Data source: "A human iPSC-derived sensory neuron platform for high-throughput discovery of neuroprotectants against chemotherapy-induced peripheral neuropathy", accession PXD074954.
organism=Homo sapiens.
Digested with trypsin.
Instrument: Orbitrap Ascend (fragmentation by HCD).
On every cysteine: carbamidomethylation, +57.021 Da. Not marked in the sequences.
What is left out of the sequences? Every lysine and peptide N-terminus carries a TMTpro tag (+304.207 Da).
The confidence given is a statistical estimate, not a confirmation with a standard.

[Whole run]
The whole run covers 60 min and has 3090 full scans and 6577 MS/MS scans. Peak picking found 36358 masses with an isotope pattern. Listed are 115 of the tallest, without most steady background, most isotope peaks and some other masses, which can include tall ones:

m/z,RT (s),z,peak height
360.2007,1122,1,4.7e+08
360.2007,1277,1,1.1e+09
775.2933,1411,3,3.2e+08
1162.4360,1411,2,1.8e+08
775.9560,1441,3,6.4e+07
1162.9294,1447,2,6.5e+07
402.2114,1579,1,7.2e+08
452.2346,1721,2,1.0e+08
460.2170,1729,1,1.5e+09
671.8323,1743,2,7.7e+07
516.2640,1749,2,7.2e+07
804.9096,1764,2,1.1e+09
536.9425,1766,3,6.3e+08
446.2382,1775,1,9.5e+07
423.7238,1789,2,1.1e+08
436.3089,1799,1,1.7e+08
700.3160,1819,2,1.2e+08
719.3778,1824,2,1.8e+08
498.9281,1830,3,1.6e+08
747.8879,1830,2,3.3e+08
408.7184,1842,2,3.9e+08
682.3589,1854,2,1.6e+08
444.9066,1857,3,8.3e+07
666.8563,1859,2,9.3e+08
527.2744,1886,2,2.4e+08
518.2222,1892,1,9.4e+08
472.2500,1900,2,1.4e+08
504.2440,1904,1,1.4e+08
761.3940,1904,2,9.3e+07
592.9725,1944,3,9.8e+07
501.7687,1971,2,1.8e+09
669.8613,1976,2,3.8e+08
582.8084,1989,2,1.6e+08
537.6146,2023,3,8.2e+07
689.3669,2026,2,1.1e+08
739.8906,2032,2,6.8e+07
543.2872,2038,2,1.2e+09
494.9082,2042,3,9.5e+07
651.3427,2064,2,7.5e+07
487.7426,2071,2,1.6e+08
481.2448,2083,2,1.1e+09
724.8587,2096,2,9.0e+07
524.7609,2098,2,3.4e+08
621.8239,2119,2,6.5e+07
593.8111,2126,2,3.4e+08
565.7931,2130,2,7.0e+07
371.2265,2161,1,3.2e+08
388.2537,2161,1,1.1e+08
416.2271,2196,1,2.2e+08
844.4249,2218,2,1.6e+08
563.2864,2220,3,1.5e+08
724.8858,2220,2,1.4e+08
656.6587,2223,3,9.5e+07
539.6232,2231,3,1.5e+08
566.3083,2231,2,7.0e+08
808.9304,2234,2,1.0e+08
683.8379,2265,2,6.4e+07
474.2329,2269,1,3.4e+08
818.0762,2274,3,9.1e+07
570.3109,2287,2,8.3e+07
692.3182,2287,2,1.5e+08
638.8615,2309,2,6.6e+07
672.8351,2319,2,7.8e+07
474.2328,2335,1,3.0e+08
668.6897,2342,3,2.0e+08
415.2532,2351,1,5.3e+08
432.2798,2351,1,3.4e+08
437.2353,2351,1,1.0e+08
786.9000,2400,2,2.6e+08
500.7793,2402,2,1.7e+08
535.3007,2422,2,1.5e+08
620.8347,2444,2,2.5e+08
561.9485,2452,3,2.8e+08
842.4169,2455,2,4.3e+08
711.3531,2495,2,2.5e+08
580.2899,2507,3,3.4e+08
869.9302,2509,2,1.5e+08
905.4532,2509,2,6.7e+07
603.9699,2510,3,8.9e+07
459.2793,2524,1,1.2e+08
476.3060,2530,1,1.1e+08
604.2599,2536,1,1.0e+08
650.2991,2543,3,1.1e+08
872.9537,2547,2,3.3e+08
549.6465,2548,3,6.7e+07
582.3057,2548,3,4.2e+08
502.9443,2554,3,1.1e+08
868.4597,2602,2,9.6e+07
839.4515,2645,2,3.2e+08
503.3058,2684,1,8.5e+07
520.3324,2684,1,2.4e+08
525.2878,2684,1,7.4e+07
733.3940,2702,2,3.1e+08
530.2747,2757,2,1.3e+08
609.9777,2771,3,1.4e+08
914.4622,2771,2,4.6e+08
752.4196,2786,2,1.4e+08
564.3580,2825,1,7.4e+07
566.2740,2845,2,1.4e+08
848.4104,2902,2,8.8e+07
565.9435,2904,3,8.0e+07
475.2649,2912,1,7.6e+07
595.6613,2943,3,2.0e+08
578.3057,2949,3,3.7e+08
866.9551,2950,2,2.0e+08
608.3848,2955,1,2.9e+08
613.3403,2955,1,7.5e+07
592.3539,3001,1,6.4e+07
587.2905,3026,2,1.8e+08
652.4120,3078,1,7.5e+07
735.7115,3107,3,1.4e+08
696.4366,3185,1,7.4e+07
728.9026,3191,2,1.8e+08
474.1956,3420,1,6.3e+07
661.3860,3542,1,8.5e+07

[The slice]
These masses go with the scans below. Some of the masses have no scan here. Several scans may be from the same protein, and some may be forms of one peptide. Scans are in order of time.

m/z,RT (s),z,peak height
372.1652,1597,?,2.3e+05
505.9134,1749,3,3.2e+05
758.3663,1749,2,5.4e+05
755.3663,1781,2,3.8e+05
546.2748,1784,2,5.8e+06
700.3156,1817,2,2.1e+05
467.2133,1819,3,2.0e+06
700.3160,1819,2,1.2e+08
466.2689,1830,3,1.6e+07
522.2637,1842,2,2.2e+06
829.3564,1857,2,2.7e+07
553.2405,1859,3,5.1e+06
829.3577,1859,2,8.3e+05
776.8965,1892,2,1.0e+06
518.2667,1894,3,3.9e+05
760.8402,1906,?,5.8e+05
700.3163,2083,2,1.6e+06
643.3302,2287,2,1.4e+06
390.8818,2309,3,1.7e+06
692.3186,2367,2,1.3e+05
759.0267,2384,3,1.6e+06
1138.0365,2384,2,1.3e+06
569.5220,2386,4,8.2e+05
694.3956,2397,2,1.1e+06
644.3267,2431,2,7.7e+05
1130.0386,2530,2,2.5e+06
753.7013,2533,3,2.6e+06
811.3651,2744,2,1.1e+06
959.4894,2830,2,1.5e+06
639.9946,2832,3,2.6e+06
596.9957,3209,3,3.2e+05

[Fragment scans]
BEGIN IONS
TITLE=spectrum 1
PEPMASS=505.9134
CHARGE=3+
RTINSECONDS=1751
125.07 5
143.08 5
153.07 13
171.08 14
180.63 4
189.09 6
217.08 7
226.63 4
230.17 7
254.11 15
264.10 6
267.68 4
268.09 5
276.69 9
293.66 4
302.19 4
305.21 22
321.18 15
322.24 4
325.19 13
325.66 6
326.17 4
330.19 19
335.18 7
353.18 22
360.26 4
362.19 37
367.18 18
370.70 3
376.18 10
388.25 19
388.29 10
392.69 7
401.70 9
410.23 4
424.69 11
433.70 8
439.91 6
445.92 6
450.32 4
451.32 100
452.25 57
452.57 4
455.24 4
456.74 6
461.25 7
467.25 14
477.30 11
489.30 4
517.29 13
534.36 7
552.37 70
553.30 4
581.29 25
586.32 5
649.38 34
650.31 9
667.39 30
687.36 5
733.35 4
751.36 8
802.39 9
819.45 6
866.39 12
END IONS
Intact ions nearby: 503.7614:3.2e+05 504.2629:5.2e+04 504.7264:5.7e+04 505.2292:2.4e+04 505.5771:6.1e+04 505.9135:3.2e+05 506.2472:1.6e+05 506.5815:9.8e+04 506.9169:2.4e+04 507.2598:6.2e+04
Peak annotations: 451.32 y1; 552.37 y2; 276.69 y2^2+; 667.39 y3; 452.25 b1; 581.29 b2; 534.36 y2-H2O; 267.68 y2-H2O^2+; 649.38 y3-H2O; 325.19 y3-H2O^2+; 517.29 b2-CH4SO; 650.31 b3-H3PO4; 751.36 b4-H3PO4; 866.39 b5-H3PO4; 553.30 a2; 189.09 TD-CO internal; 217.08 TD internal; 305.21 tag ion
Candidate: M[Oxidation]ES[Phospho]TDTK (0.95)
Protein: YTH domain-containing protein 1 (YTHDC1, Q96MU7)

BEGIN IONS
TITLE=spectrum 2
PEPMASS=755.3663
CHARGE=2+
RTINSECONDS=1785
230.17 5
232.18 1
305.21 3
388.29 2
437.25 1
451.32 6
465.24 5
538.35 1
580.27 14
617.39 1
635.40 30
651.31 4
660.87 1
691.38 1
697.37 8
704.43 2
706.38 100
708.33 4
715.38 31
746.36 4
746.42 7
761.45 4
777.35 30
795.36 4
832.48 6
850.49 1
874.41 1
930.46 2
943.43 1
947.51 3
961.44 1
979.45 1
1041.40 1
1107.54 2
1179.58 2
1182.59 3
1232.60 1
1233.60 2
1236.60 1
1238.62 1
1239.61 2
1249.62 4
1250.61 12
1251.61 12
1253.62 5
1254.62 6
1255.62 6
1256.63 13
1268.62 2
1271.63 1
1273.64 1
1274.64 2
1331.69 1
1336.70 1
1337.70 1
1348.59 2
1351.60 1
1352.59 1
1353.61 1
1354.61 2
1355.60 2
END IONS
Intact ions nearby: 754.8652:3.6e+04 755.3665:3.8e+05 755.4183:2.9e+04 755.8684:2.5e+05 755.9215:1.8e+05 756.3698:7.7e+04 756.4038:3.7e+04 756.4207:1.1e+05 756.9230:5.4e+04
Peak annotations: 451.32 y1; 538.35 y2; 635.40 y3; 930.46 y6; 465.24 b1; 580.27 b2; 651.31 b3; 708.33 b4; 617.39 y3-H2O; 704.43 y4-H3PO4; 761.45 y5-H3PO4; 832.48 y6-H3PO4; 947.51 y7-H3PO4; 777.35 b5-H3PO4; 874.41 b6-H3PO4; 961.44 b7-H3PO4; 1041.40 b7-H2O; 437.25 a1; 706.38 parent-H3PO4^2+; 746.36 parent-H2O^2+; 305.21 tag ion
Candidate: CDAGS[Phospho]PSK (0.99)
Protein: Zinc finger BED domain-containing protein 4 (ZBED4, O75132)

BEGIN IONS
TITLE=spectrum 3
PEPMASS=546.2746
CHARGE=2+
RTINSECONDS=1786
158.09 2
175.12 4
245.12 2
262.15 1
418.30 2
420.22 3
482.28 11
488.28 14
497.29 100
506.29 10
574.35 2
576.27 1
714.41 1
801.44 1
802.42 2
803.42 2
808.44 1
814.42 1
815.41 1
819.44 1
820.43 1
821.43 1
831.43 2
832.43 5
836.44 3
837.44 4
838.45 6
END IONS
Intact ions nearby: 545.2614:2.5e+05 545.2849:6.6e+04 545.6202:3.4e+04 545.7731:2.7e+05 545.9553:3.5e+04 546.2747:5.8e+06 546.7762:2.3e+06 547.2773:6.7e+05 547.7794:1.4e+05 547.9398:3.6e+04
Peak annotations: 175.12 y1; 262.15 y2; 420.22 y4; 418.30 b1; 158.09 y1-NH3; 245.12 y2-NH3; 576.27 y6-H3PO4; 574.35 b3-H3PO4; 819.44 b6-H3PO4; 497.29 parent-H3PO4^2+
Candidate: LS[Phospho]SSASR (0.85); else LSS[Phospho]SASR (0.10)
Localization is not certain.
Protein: YTH domain-containing protein 1 (YTHDC1, Q96MU7)

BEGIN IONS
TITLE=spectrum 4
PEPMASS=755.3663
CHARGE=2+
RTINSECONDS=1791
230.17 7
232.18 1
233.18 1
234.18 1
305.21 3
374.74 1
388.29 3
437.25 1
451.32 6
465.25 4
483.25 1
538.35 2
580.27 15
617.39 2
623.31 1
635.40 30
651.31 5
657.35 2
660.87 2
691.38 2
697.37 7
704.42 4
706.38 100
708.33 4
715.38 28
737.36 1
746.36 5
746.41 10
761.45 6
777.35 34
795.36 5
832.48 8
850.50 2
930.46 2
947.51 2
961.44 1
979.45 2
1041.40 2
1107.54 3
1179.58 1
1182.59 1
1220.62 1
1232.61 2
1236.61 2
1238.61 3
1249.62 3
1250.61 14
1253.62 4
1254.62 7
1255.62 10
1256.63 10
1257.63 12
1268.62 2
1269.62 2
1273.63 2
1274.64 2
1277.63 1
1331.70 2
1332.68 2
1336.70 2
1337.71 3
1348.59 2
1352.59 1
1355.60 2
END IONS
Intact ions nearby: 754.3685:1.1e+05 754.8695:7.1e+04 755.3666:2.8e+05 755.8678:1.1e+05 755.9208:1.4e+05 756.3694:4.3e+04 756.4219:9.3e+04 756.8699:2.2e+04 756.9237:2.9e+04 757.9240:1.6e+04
The same precursor as scan 2 and at about the same time. Recurring here: that scan's b1, b2, b3, b4, y1, y2, y3 and y6.
Peak annotations: 451.32 y1; 538.35 y2; 635.40 y3; 930.46 y6; 465.25 b1; 580.27 b2; 651.31 b3; 708.33 b4; 617.39 y3-H2O; 704.42 y4-H3PO4; 761.45 y5-H3PO4; 832.48 y6-H3PO4; 947.51 y7-H3PO4; 777.35 b5-H3PO4; 961.44 b7-H3PO4; 1041.40 b7-H2O; 437.25 a1; 623.31 a3; 706.38 parent-H3PO4^2+; 746.36 parent-H2O^2+; 305.21 tag ion
Candidate: CDAGS[Phospho]PSK (0.98)
Protein: Zinc finger BED domain-containing protein 4 (ZBED4, O75132)

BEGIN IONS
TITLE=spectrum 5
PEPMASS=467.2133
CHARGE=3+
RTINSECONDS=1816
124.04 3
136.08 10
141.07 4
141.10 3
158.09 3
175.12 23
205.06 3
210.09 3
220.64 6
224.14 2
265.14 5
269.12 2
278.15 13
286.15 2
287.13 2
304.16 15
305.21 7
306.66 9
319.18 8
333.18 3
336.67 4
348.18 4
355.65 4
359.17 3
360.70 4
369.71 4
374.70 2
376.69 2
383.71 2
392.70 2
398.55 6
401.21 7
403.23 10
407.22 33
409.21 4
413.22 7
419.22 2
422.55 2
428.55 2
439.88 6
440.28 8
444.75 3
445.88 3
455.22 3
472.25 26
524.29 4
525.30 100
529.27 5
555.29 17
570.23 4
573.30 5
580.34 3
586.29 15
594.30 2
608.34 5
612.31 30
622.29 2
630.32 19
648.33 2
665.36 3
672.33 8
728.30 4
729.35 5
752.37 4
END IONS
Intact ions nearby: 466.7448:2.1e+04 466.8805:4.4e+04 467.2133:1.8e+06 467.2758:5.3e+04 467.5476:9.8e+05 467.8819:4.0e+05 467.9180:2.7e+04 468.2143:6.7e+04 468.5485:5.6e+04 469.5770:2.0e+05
Peak annotations: 175.12 y1; 304.16 y2; 403.23 y3; 570.23 y4; 728.30 y6; 525.30 b2; 672.33 b3; 729.35 b4; 158.09 y1-NH3; 286.15 y2-H2O; 287.13 y2-NH3; 472.25 y4-H3PO4; 573.30 y5-H3PO4; 630.32 y6-H3PO4; 355.65 y6-H2O^2+; 608.34 b3-CH4SO; 665.36 b4-CH4SO; 440.28 a1; 445.88 parent-CH4SO^3+; 205.06 GM[Oxidation] internal; 136.08 imm Y; 305.21 tag ion
Candidate: YGM[Oxidation]GTS[Phospho]VER (0.99)
Protein: Pyruvate dehydrogenase E1 component subunit alpha, somatic form, mitochondrial (PDHA1, P08559)

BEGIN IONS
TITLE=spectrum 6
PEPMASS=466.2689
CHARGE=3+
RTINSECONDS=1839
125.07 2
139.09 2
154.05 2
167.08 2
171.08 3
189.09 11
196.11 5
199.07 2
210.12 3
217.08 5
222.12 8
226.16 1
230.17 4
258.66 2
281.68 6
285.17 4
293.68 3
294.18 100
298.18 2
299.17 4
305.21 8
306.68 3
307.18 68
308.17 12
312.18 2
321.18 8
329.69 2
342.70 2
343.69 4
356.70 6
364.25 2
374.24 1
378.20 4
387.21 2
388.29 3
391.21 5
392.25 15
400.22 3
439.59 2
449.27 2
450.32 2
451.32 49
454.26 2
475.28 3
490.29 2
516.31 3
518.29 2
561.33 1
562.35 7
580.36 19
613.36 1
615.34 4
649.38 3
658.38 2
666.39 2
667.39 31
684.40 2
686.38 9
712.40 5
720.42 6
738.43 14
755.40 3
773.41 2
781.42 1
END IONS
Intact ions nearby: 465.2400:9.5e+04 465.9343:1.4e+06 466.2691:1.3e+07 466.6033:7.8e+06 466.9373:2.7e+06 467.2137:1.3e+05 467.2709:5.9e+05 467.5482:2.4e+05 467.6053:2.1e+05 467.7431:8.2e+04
Peak annotations: -
Candidate: unassigned

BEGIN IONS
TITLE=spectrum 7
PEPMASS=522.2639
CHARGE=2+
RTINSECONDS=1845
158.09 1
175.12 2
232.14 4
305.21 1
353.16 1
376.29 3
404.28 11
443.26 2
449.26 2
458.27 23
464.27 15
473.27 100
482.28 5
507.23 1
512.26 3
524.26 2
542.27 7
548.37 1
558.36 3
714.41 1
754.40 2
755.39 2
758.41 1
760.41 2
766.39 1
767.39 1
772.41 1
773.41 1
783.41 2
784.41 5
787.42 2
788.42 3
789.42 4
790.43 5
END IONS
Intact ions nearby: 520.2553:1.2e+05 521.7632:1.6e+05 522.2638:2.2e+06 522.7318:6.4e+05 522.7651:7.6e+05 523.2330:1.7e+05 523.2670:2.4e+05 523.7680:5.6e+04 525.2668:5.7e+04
Peak annotations: 175.12 y1; 232.14 y2; 404.28 b1; 558.36 b3; 158.09 y1-NH3; 542.27 y6-H3PO4; 714.41 b5-H3PO4; 376.29 a1; 473.27 parent-H3PO4^2+; 305.21 tag ion
Candidate: VPGSS[Phospho]GR (0.25); else VPGS[Phospho]SGR (0.15)
Localization is not certain.
Protein: Serine/threonine-protein kinase OSR1 (OXSR1, O95747), if the peptide is right

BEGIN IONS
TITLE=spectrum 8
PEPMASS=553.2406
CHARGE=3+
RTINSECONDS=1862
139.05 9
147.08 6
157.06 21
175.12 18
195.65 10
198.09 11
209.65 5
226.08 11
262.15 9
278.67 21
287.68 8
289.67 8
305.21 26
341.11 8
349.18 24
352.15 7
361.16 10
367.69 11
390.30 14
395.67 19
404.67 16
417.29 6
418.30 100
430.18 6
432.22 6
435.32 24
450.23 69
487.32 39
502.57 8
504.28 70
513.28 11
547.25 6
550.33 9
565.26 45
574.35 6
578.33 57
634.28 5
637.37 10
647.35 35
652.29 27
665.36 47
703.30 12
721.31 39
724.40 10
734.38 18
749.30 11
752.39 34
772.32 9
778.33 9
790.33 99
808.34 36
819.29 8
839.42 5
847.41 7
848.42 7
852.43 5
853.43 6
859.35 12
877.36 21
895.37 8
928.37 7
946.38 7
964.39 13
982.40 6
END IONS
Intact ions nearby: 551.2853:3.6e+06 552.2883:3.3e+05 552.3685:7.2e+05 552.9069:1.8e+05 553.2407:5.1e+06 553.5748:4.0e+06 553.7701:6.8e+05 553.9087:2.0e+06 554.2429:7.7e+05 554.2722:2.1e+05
Peak annotations: 175.12 y1; 262.15 y2; 349.18 y3; 450.23 y4; 565.26 y5; 652.29 y6; 819.29 y7; 418.30 b1; 578.33 b2; 665.36 b3; 752.39 b4; 839.42 b5; 432.22 y4-H2O; 634.28 y6-H2O; 721.31 y7-H3PO4; 361.16 y7-H3PO4^2+; 808.34 y8-H3PO4; 404.67 y8-H3PO4^2+; 895.37 y9-H3PO4; 982.40 y10-H3PO4; 647.35 b3-H2O; 734.38 b4-H2O; 390.30 a1; 550.33 a2; 637.37 a3; 724.40 a4; 305.21 tag ion
Candidate: LCSSSS[Phospho]SDTSSR (0.85); else LCSSSSS[Phospho]DTSSR (0.15)
Localization is not certain.
Protein: Zinc finger C3HC-type protein 1 (ZC3HC1, Q86WB0)

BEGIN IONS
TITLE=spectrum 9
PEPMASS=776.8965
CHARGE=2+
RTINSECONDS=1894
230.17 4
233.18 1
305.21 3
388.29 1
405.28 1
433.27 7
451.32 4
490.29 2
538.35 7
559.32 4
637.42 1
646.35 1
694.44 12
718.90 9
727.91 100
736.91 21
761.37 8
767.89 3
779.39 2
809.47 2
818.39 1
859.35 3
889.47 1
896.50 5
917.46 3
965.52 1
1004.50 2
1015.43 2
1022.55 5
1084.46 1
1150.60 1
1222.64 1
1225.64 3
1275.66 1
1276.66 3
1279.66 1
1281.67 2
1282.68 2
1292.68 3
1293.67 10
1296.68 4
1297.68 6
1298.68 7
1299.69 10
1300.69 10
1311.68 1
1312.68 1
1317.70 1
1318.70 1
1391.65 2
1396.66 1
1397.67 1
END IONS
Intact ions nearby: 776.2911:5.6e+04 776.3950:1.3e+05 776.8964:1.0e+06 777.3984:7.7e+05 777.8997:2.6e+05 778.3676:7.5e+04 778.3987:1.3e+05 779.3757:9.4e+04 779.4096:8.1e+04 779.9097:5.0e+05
Peak annotations: 451.32 y1; 538.35 y2; 637.42 y3; 694.44 y4; 809.47 y5; 896.50 y6; 433.27 b1; 490.29 b2; 859.35 b5; 1015.43 b7; 965.52 y7-H3PO4; 1022.55 y8-H3PO4; 559.32 b3-H3PO4; 646.35 b4-H3PO4; 761.37 b5-H3PO4; 818.39 b6-H3PO4; 917.46 b7-H3PO4; 1004.50 b8-H3PO4; 1084.46 b8-H2O; 405.28 a1; 727.91 parent-H3PO4^2+; 767.89 parent-H2O^2+; 305.21 tag ion
Candidate: QGS[Phospho]SDGVSK (0.98)
Protein: Constitutive coactivator of PPAR-gamma-like protein 2 (FAM120C, Q9NX05)

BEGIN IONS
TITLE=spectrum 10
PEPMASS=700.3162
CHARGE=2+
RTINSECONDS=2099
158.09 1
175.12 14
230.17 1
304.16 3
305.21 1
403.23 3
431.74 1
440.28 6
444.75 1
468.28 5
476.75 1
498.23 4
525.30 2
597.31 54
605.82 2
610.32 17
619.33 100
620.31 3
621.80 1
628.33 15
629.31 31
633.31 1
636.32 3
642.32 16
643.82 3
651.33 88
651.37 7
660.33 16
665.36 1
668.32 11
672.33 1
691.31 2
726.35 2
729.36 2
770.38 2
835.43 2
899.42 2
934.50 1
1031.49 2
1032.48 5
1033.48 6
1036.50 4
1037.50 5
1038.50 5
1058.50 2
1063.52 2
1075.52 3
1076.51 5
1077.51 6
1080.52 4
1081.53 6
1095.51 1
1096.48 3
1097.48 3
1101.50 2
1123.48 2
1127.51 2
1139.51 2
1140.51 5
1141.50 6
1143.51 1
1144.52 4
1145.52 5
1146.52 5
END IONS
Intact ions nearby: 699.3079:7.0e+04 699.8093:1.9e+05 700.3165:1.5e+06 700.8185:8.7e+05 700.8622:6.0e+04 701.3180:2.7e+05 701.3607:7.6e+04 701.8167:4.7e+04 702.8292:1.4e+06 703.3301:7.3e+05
The same neutral mass as scan 5, at another charge, but 5 min later. The peaks in common include scan 5's b2, b3, b4, y1, y2 and y3.
Peak annotations: 175.12 y1; 304.16 y2; 403.23 y3; 468.28 b1; 525.30 b2; 672.33 b3; 729.36 b4; 158.09 y1-NH3; 665.36 b4-CH4SO; 899.42 b6-H3PO4; 440.28 a1; 651.33 parent-H3PO4^2+; 668.32 parent-CH4SO^2+; 691.31 parent-H2O^2+; 305.21 tag ion
Candidate: YGM[Oxidation]GTS[Phospho]VER (0.65); else YGM[Oxidation]GT[Phospho]SVER (0.30)
Localization is not certain.
Protein: Pyruvate dehydrogenase E1 component subunit alpha, somatic form, mitochondrial (PDHA1, P08559)

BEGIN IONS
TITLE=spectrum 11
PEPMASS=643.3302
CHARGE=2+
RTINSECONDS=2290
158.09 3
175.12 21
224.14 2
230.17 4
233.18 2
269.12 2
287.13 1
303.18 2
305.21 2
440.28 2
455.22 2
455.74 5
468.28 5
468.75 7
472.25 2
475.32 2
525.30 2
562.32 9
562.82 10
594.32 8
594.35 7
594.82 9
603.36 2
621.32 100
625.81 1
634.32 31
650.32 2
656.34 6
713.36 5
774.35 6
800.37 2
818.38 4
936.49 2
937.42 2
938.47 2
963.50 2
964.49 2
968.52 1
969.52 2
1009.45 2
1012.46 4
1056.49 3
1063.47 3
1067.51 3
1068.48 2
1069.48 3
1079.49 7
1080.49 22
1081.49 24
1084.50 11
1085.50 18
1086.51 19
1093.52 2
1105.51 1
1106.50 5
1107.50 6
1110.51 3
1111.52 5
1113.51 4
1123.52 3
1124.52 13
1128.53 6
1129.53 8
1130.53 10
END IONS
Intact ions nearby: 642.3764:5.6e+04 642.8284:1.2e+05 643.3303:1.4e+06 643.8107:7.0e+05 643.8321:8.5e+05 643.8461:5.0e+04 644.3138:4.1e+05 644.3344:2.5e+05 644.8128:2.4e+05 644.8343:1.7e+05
Peak annotations: 175.12 y1; 472.25 y4; 818.38 y8; 468.28 b1; 525.30 b2; 656.34 b3; 713.36 b4; 158.09 y1-NH3; 287.13 y2-NH3; 455.22 y4-NH3; 800.37 y8-H2O; 964.49 b7-H2O; 1093.52 b8-H2O; 440.28 a1; 634.32 parent-H2O^2+; 305.21 tag ion
Candidate: YGMGTS[Dehydrated]VER (0.70)
Protein: Pyruvate dehydrogenase E1 component subunit alpha, somatic form, mitochondrial (PDHA1, P08559), if the peptide is right

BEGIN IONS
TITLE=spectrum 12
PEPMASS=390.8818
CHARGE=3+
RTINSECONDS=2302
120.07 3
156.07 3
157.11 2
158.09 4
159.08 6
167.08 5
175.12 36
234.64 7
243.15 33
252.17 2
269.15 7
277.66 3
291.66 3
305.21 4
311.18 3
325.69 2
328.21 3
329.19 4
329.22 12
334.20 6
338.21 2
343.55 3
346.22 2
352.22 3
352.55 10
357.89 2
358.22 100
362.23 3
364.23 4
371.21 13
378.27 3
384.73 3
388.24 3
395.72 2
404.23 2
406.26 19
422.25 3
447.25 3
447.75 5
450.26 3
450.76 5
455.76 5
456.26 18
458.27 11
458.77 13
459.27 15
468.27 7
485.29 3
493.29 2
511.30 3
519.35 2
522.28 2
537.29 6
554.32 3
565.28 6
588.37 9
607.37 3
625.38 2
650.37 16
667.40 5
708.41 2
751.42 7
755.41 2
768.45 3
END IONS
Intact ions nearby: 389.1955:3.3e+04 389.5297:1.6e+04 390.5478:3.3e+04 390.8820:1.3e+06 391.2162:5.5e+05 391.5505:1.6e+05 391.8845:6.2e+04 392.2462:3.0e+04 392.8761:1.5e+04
Peak annotations: 175.12 y1; 388.24 y3; 485.29 y4; 243.15 y4^2+; 406.26 b1; 519.35 b2; 157.11 y1-H2O; 158.09 y1-NH3; 371.21 y3-NH3; 468.27 y4-NH3; 234.64 y4-NH3^2+; 554.32 y5-H3PO4; 277.66 y5-H3PO4^2+; 667.40 y6-H3PO4; 334.20 y6-H3PO4^2+; 588.37 b3-H3PO4; 378.27 a1; 358.22 parent-H3PO4^3+; 311.18 PGR internal; 305.21 tag ion
Candidate: TLS[Phospho]PGRR (0.99)
Protein: Serine/threonine-protein kinase PRP4 homolog (PRP4K, Q13523)

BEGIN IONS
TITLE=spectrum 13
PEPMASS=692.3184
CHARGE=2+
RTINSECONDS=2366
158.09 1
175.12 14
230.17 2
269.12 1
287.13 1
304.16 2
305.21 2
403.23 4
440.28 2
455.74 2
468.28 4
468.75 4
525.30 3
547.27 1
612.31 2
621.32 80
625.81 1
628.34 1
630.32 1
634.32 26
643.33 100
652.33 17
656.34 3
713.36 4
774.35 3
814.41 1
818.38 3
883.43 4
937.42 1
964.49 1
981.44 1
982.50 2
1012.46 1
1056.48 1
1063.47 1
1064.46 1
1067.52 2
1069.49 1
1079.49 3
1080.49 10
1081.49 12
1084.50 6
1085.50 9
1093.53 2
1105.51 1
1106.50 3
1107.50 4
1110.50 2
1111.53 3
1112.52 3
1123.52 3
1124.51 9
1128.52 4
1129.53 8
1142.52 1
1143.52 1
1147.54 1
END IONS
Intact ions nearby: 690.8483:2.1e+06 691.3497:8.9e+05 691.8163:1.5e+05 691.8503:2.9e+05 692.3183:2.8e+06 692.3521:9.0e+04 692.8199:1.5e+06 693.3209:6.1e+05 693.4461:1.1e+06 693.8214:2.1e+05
Compared with scan 5, this peptide measures about 16.00 Da lighter. Recurring here: that scan's b2, y1, y2 and y3. Moved by the same mass: that scan's b3 to 656.34, b4 to 713.36.
Peak annotations: 175.12 y1; 304.16 y2; 403.23 y3; 468.28 b1; 525.30 b2; 656.34 b3; 713.36 b4; 814.41 b5; 158.09 y1-NH3; 287.13 y2-NH3; 630.32 y6-H3PO4; 818.38 y8-H3PO4; 883.43 b6-H3PO4; 982.50 b7-H3PO4; 1111.53 b8-H3PO4; 440.28 a1; 628.34 a3; 643.33 parent-H3PO4^2+; 305.21 tag ion
Candidate: YGMGTS[Phospho]VER (0.95)
Protein: Pyruvate dehydrogenase E1 component subunit alpha, somatic form, mitochondrial (PDHA1, P08559)

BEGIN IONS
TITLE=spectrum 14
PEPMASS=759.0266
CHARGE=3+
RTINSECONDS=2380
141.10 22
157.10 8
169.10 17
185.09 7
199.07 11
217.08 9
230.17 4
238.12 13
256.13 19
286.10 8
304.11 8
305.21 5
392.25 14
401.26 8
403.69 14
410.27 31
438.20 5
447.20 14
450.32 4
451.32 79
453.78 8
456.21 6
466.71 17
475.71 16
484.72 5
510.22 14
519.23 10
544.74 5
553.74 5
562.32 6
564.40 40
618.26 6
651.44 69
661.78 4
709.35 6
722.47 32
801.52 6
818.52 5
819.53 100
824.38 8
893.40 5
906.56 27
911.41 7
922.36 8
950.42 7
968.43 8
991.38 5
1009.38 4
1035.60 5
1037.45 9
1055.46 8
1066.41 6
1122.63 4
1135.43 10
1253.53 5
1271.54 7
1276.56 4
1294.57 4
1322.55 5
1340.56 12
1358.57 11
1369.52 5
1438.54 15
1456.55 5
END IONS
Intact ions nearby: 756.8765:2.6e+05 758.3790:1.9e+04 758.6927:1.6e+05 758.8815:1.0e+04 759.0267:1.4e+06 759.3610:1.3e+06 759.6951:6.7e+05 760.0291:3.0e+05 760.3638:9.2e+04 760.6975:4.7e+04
Peak annotations: 451.32 y1; 564.40 y2; 651.44 y3; 722.47 y4; 819.53 y5; 410.27 y5^2+; 906.56 y6; 453.78 y6^2+; 1035.60 y7; 1122.63 y8; 392.25 b1; 922.36 b5; 1009.38 b6; 1066.41 b7; 1369.52 b10; 1456.55 b11; 801.52 y5-H2O; 401.26 y5-H2O^2+; 562.32 b3-H3PO4; 709.35 b4-H3PO4; 824.38 b5-H3PO4; 911.41 b6-H3PO4; 991.38 b6-H2O; 968.43 b7-H3PO4; 1055.46 b8-H3PO4; 1135.43 b8-H2O; 1271.54 b10-H3PO4; 1358.57 b11-H3PO4; 1438.54 b11-H2O; 141.10 PA-CO internal; 157.10 SP-CO internal; 169.10 PA internal; 185.09 SP internal; 199.07 SE-H2O internal; 217.08 SE internal; 238.12 SPA-H2O internal; 256.13 SPA internal; 286.10 SSE-H2O internal; 304.11 SSE internal; 305.21 tag ion
Candidate: STS[Phospho]M[Oxidation]DSGSSESPASLK (0.65); else ST[Phospho]SM[Oxidation]DSGSSESPASLK (0.30)
Localization is not certain.
Protein: Intersectin-1 (ITSN1, Q15811)

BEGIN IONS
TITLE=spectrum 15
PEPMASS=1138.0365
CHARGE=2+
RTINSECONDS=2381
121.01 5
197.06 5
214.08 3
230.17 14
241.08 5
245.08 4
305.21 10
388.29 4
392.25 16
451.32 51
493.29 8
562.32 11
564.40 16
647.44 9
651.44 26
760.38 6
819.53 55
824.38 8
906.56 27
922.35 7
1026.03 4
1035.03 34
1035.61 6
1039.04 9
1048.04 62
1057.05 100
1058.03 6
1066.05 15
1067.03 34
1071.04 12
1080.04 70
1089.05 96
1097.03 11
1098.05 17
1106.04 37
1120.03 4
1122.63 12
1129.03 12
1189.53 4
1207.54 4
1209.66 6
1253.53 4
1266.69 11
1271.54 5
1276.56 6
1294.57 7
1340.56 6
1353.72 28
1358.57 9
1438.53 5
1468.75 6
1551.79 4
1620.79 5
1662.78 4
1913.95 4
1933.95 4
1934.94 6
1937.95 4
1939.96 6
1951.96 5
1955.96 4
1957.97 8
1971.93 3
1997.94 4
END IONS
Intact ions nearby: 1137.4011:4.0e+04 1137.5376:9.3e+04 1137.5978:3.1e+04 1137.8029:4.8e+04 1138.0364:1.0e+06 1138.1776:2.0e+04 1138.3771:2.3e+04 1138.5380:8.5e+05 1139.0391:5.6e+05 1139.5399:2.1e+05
Peak annotations: 451.32 y1; 564.40 y2; 651.44 y3; 819.53 y5; 906.56 y6; 1035.61 y7; 1122.63 y8; 1209.66 y9; 1266.69 y10; 1353.72 y11; 1468.75 y12; 392.25 b1; 493.29 b2; 922.35 b5; 1551.79 y13-CH4SO; 562.32 b3-H3PO4; 824.38 b5-H3PO4; 1271.54 b10-H3PO4; 1358.57 b11-H3PO4; 1438.53 b11-H2O; 1089.05 parent-H3PO4^2+; 1106.04 parent-CH4SO^2+; 1129.03 parent-H2O^2+; 305.21 tag ion
Candidate: STS[Phospho]M[Oxidation]DSGSSESPASLK (0.98)
Protein: Intersectin-1 (ITSN1, Q15811)

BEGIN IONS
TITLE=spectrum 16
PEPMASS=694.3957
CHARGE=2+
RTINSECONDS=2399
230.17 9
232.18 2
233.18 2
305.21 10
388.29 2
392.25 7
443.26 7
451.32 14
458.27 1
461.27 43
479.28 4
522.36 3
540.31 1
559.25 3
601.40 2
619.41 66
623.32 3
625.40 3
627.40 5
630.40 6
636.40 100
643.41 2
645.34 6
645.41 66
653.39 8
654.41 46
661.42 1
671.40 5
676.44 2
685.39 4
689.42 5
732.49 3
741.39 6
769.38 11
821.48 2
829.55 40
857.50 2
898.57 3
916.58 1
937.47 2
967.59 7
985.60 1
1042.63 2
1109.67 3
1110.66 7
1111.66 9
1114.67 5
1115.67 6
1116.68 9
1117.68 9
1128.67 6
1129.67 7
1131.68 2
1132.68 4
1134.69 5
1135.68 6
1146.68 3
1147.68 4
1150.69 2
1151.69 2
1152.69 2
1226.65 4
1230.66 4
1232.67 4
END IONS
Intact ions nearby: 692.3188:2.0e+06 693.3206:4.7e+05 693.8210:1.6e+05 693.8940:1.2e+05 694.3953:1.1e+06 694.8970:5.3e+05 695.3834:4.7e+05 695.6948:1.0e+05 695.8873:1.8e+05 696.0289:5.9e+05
Peak annotations: 451.32 y1; 522.36 y2; 619.41 y3; 732.49 y4; 829.55 y5; 392.25 b1; 559.25 b2; 769.38 b4; 937.47 b6; 601.40 y3-H2O; 898.57 y6-H3PO4; 461.27 b2-H3PO4; 671.40 b4-H3PO4; 741.39 a4; 645.41 parent-H3PO4^2+; 685.39 parent-H2O^2+; 305.21 tag ion
Candidate: SS[Phospho]PLPAK (0.95)
Protein: 7SK snRNA methylphosphate capping enzyme (MEPCE, Q7L2J0)

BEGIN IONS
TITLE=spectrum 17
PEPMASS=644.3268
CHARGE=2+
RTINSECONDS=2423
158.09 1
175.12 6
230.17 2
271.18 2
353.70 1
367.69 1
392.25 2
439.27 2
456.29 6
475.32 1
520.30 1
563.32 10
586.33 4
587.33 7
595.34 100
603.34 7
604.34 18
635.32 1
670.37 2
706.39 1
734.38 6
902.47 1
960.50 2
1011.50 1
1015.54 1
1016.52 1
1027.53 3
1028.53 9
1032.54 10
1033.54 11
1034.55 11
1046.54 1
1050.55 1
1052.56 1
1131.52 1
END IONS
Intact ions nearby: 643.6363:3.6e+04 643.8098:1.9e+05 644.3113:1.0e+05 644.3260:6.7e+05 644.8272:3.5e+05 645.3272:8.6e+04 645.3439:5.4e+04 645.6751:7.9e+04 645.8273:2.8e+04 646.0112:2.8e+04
Peak annotations: 175.12 y1; 456.29 y4; 587.33 y5; 392.25 b1; 520.30 b2; 158.09 y1-NH3; 271.18 y2-NH3; 439.27 y4-NH3; 670.37 y6-H3PO4; 603.34 b3-H3PO4; 734.38 b4-H3PO4; 902.47 b6-H3PO4; 595.34 parent-H3PO4^2+; 635.32 parent-H2O^2+
Candidate: SQT[Phospho]MPALR (0.99)
Protein: Dedicator of cytokinesis protein 11 (DOCK11, Q5JSL3)

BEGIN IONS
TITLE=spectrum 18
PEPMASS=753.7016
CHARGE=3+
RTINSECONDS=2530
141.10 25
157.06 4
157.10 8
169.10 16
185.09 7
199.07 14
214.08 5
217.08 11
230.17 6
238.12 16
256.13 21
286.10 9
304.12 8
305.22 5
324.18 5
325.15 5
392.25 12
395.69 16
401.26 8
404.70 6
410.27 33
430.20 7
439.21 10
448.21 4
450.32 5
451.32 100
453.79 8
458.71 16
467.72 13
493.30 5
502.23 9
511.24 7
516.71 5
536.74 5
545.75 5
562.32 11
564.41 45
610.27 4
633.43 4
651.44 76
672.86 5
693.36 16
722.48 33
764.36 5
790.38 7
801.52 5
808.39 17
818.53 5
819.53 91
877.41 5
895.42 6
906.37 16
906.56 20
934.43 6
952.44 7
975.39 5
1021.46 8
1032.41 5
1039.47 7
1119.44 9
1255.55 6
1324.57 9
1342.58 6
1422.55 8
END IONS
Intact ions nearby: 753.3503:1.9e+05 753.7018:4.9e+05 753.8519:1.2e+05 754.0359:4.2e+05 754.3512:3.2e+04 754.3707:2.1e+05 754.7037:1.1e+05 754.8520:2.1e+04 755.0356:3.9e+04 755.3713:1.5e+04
Compared with scan 15, the neutral mass is about 15.98 Da lighter. Shared peaks include scan 15's b1, b2, y1, y2, y3, y5 and y6. Moved by the same mass: scan 15's b5 to 906.37.
Peak annotations: 451.32 y1; 564.41 y2; 651.44 y3; 722.48 y4; 819.53 y5; 410.27 y5^2+; 906.56 y6; 453.79 y6^2+; 934.43 y15^2+; 392.25 b1; 493.30 b2; 906.37 b5; 633.43 y3-H2O; 801.52 y5-H2O; 401.26 y5-H2O^2+; 562.32 b3-H3PO4; 693.36 b4-H3PO4; 808.39 b5-H3PO4; 895.42 b6-H3PO4; 975.39 b6-H2O; 952.44 b7-H3PO4; 1032.41 b7-H2O; 1039.47 b8-H3PO4; 1119.44 b8-H2O; 1255.55 b10-H3PO4; 1342.58 b11-H3PO4; 1422.55 b11-H2O; 141.10 PA-CO internal; 157.10 SP-CO internal; 169.10 PA internal; 185.09 SP internal; 199.07 SE-H2O internal; 217.08 SE internal; 238.12 SPA-H2O internal; 256.13 SPA internal; 286.10 SSE-H2O internal; 304.12 SSE internal; 305.22 tag ion
Candidate: STS[Phospho]MDSGSSESPASLK (0.85)
Protein: Intersectin-1 (ITSN1, Q15811)

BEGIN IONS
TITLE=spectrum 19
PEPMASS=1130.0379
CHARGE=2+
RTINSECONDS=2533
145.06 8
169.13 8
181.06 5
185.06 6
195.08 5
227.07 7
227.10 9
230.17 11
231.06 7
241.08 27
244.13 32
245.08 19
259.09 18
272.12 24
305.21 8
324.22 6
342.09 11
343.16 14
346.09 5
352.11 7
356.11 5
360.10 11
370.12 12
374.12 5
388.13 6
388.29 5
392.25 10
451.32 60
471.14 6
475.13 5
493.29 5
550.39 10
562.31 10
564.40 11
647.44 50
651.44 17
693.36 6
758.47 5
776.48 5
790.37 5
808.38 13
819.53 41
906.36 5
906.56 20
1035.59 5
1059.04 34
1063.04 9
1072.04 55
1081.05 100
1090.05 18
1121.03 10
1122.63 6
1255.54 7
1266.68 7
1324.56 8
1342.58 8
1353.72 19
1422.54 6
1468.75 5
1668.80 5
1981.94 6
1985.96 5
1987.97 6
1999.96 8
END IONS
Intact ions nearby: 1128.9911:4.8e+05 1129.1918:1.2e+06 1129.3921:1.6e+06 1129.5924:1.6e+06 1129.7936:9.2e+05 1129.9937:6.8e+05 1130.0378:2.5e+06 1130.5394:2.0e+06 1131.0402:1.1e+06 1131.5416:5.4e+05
Same neutral mass as scan 18, in a different charge state and at about the same time. Shared peaks include scan 18's b1, b2, b5, y1, y2, y3, y5 and y6.
Peak annotations: 451.32 y1; 564.40 y2; 651.44 y3; 819.53 y5; 906.56 y6; 1035.59 y7; 1122.63 y8; 1266.68 y10; 1353.72 y11; 1468.75 y12; 392.25 b1; 493.29 b2; 906.36 b5; 1668.80 y14-H3PO4; 562.31 b3-H3PO4; 693.36 b4-H3PO4; 808.38 b5-H3PO4; 1255.54 b10-H3PO4; 1342.58 b11-H3PO4; 1422.54 b11-H2O; 1081.05 parent-H3PO4^2+; 1121.03 parent-H2O^2+; 145.06 SG internal; 343.16 SPAS internal; 305.21 tag ion
Candidate: STS[Phospho]MDSGSSESPASLK (0.98)
Protein: Intersectin-1 (ITSN1, Q15811)

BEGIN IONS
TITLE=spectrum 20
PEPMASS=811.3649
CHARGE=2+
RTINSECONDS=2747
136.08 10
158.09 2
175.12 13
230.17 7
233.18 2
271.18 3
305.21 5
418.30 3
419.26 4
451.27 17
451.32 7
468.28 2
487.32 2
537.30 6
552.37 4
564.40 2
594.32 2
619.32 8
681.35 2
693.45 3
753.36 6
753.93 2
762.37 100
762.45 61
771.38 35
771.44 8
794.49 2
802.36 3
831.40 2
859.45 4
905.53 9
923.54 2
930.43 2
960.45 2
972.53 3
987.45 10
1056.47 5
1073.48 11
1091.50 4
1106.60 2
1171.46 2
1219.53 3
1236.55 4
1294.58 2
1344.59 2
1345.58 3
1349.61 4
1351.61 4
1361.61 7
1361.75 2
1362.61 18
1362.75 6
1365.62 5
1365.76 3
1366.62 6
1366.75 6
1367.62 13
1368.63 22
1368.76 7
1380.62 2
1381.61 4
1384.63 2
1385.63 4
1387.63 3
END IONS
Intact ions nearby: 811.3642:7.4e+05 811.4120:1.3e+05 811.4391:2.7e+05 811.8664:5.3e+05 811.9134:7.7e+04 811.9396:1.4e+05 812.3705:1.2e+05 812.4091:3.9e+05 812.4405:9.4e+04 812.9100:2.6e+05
Peak annotations: 175.12 y1; 451.27 y3; 930.43 y7; 987.45 y8; 468.28 b1; 1171.46 b7; 158.09 y1-NH3; 271.18 y2-NH3; 1056.47 y9-H3PO4; 537.30 b2-H3PO4; 594.32 b3-H3PO4; 681.35 b4-H3PO4; 1073.48 b7-H3PO4; 1236.55 b8-H3PO4; 762.37 parent-H3PO4^2+; 802.36 parent-H2O^2+; 136.08 imm Y; 305.21 tag ion
Candidate: YS[Phospho]GSYNDYLR (0.99)
Protein: RNA-binding protein 14 (RBM14, Q96PK6)

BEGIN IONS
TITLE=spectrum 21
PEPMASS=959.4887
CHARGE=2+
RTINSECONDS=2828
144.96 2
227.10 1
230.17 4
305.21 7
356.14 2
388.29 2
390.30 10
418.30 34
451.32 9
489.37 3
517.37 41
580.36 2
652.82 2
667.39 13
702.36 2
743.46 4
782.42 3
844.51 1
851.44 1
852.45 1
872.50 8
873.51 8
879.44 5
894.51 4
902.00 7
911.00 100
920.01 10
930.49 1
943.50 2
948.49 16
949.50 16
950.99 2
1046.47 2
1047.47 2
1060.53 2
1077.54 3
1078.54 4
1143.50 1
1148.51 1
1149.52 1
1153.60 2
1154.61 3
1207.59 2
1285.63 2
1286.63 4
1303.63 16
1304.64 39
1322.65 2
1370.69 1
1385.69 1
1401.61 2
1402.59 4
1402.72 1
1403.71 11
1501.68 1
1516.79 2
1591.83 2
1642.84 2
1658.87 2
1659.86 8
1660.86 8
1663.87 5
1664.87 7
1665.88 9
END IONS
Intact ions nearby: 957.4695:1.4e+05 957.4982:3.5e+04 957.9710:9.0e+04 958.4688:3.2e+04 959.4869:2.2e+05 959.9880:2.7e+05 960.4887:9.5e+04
Peak annotations: 451.32 y1; 580.36 y2; 667.39 y3; 782.42 y4; 1046.47 y6; 1401.61 y9; 418.30 b1; 517.37 b2; 743.46 b4; 872.50 b5; 851.44 y5-H3PO4; 948.49 y6-H3PO4; 1077.54 y7-H3PO4; 1303.63 y9-H3PO4; 1153.60 b8-H3PO4; 390.30 a1; 489.37 a2; 844.51 a5; 356.14 PEE internal; 305.21 tag ion; 852.45 y5-H3PO4 isotope; 873.51 b5 isotope; 949.50 y6-H3PO4 isotope; 1047.47 y6 isotope; 1078.54 y7-H3PO4 isotope
Candidate: IVPEEPS[Phospho]DSEK (0.99)
Protein: Protein phosphatase 1 regulatory subunit 15B (PPP1R15B, Q5SWA1)

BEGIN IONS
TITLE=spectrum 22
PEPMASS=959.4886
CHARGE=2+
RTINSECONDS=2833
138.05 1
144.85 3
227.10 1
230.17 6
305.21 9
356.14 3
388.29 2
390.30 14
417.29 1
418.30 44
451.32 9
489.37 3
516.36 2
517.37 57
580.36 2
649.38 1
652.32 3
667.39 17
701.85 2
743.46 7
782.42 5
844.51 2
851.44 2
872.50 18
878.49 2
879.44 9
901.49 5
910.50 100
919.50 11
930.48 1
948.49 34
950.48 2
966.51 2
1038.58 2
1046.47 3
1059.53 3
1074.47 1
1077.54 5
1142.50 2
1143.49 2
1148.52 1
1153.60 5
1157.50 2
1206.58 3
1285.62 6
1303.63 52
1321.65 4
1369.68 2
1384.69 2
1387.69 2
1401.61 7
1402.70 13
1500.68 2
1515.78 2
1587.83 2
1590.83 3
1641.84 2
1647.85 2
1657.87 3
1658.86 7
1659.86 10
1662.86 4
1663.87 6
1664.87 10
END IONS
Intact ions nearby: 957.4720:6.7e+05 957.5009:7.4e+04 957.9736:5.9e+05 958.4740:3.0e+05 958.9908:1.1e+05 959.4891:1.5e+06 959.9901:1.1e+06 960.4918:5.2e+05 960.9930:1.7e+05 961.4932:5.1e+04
The same precursor as scan 21 and at about the same time. Recurring here: scan 21's b4, b5, y1, y2, y3, y4, y6 and y9.
Peak annotations: 451.32 y1; 580.36 y2; 667.39 y3; 782.42 y4; 1046.47 y6; 1401.61 y9; 1500.68 y10; 418.30 b1; 517.37 b2; 743.46 b4; 872.50 b5; 649.38 y3-H2O; 851.44 y5-H3PO4; 948.49 y6-H3PO4; 1077.54 y7-H3PO4; 1157.50 y7-H2O; 1206.58 y8-H3PO4; 1303.63 y9-H3PO4; 652.32 y9-H3PO4^2+; 1402.70 y10-H3PO4; 701.85 y10-H3PO4^2+; 1038.58 b7-H3PO4; 1153.60 b8-H3PO4; 1369.68 b10-H3PO4; 390.30 a1; 489.37 a2; 844.51 a5; 910.50 parent-H3PO4^2+; 950.48 parent-H2O^2+; 227.10 PE internal; 356.14 PEE internal; 305.21 tag ion
Candidate: IVPEEPS[Phospho]DSEK (0.99)
Protein: Protein phosphatase 1 regulatory subunit 15B (PPP1R15B, Q5SWA1)

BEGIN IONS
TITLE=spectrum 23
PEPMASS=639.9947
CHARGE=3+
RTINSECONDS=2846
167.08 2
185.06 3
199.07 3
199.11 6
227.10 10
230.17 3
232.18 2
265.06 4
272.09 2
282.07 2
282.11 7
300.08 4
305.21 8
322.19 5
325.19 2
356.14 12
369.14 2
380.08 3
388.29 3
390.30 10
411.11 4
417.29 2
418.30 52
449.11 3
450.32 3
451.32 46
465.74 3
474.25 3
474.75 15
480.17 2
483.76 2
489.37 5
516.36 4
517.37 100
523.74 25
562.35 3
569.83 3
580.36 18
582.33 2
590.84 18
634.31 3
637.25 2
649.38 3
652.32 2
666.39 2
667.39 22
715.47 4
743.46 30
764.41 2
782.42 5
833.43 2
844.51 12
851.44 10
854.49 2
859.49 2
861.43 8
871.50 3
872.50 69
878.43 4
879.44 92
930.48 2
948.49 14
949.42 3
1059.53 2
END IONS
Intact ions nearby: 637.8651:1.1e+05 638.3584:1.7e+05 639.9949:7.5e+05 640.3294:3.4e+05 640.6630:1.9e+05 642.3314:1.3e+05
Same neutral mass as scan 22, in a different charge state and at about the same time. The peaks in common include scan 22's b1, b2, b4, b5, y1, y2, y3 and y4.
Peak annotations: 451.32 y1; 580.36 y2; 667.39 y3; 782.42 y4; 949.42 y5; 523.74 y6^2+; 418.30 b1; 517.37 b2; 743.46 b4; 872.50 b5; 562.35 y2-H2O; 649.38 y3-H2O; 325.19 y3-H2O^2+; 764.41 y4-H2O; 851.44 y5-H3PO4; 948.49 y6-H3PO4; 474.75 y6-H3PO4^2+; 652.32 y9-H3PO4^2+; 854.49 b5-H2O; 390.30 a1; 489.37 a2; 715.47 a4; 844.51 a5; 199.11 PE-CO internal; 227.10 PE internal; 265.06 PS[Phospho] internal; 356.14 PEE internal; 380.08 PS[Phospho]D internal; 305.21 tag ion
Candidate: IVPEEPS[Phospho]DSEK (0.99)
Protein: Protein phosphatase 1 regulatory subunit 15B (PPP1R15B, Q5SWA1)

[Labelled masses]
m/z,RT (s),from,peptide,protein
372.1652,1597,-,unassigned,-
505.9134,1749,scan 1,M[Oxidation]ES[Phospho]TDTK,YTHDC1
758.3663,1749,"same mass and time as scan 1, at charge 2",M[Oxidation]ES[Phospho]TDTK,YTHDC1
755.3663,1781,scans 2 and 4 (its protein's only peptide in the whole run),CDAGS[Phospho]PSK,ZBED4 (rests on one peptide)
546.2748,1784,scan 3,LS[Phospho]SSASR (site uncertain),YTHDC1
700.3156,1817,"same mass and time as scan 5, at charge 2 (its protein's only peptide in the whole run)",YGM[Oxidation]GTS[Phospho]VER,PDHA1 (rests on one peptide)
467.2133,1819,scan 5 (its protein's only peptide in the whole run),YGM[Oxidation]GTS[Phospho]VER,PDHA1 (rests on one peptide)
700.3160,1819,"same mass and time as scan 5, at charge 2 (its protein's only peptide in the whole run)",YGM[Oxidation]GTS[Phospho]VER,PDHA1 (rests on one peptide)
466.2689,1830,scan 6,unassigned,-
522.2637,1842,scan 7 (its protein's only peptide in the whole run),VPGSS[Phospho]GR (only a guess),"OXSR1, if the peptide is right (rests on one peptide)"
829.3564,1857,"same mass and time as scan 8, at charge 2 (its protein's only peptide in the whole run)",LCSSSS[Phospho]SDTSSR (site uncertain),ZC3HC1 (rests on one peptide)
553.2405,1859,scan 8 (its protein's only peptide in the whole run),LCSSSS[Phospho]SDTSSR (site uncertain),ZC3HC1 (rests on one peptide)
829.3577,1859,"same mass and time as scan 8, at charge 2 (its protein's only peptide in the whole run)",LCSSSS[Phospho]SDTSSR (site uncertain),ZC3HC1 (rests on one peptide)
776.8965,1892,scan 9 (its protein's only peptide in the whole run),QGS[Phospho]SDGVSK,FAM120C (rests on one peptide)
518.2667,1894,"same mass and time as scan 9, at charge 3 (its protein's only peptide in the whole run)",QGS[Phospho]SDGVSK,FAM120C (rests on one peptide)
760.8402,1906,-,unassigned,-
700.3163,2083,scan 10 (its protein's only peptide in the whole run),YGM[Oxidation]GTS[Phospho]VER (site uncertain),PDHA1 (rests on one peptide)
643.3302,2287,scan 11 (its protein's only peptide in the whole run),YGMGTS[Dehydrated]VER (uncertain),"PDHA1, if the peptide is right (rests on one peptide)"
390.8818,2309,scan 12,TLS[Phospho]PGRR,PRP4K
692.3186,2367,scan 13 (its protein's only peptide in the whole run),YGMGTS[Phospho]VER,PDHA1 (rests on one peptide)
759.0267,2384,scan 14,STS[Phospho]M[Oxidation]DSGSSESPASLK (site uncertain),ITSN1
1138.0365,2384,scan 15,STS[Phospho]M[Oxidation]DSGSSESPASLK,ITSN1
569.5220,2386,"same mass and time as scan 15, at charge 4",STS[Phospho]M[Oxidation]DSGSSESPASLK,ITSN1
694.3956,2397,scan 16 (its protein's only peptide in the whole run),SS[Phospho]PLPAK,MEPCE (rests on one peptide)
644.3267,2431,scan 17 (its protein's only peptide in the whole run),SQT[Phospho]MPALR,DOCK11 (rests on one peptide)
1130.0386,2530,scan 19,STS[Phospho]MDSGSSESPASLK,ITSN1
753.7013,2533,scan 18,STS[Phospho]MDSGSSESPASLK,ITSN1
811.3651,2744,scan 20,YS[Phospho]GSYNDYLR,RBM14
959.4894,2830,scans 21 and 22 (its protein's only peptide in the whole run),IVPEEPS[Phospho]DSEK,PPP1R15B (rests on one peptide)
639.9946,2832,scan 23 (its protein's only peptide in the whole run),IVPEEPS[Phospho]DSEK,PPP1R15B (rests on one peptide)
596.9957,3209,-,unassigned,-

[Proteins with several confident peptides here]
- Scans 1 and 3: 2 peptides of YTH domain-containing protein 1 (YTHDC1, Q96MU7). These scans cover residues 52-58 and 117-123 of its 727 residues.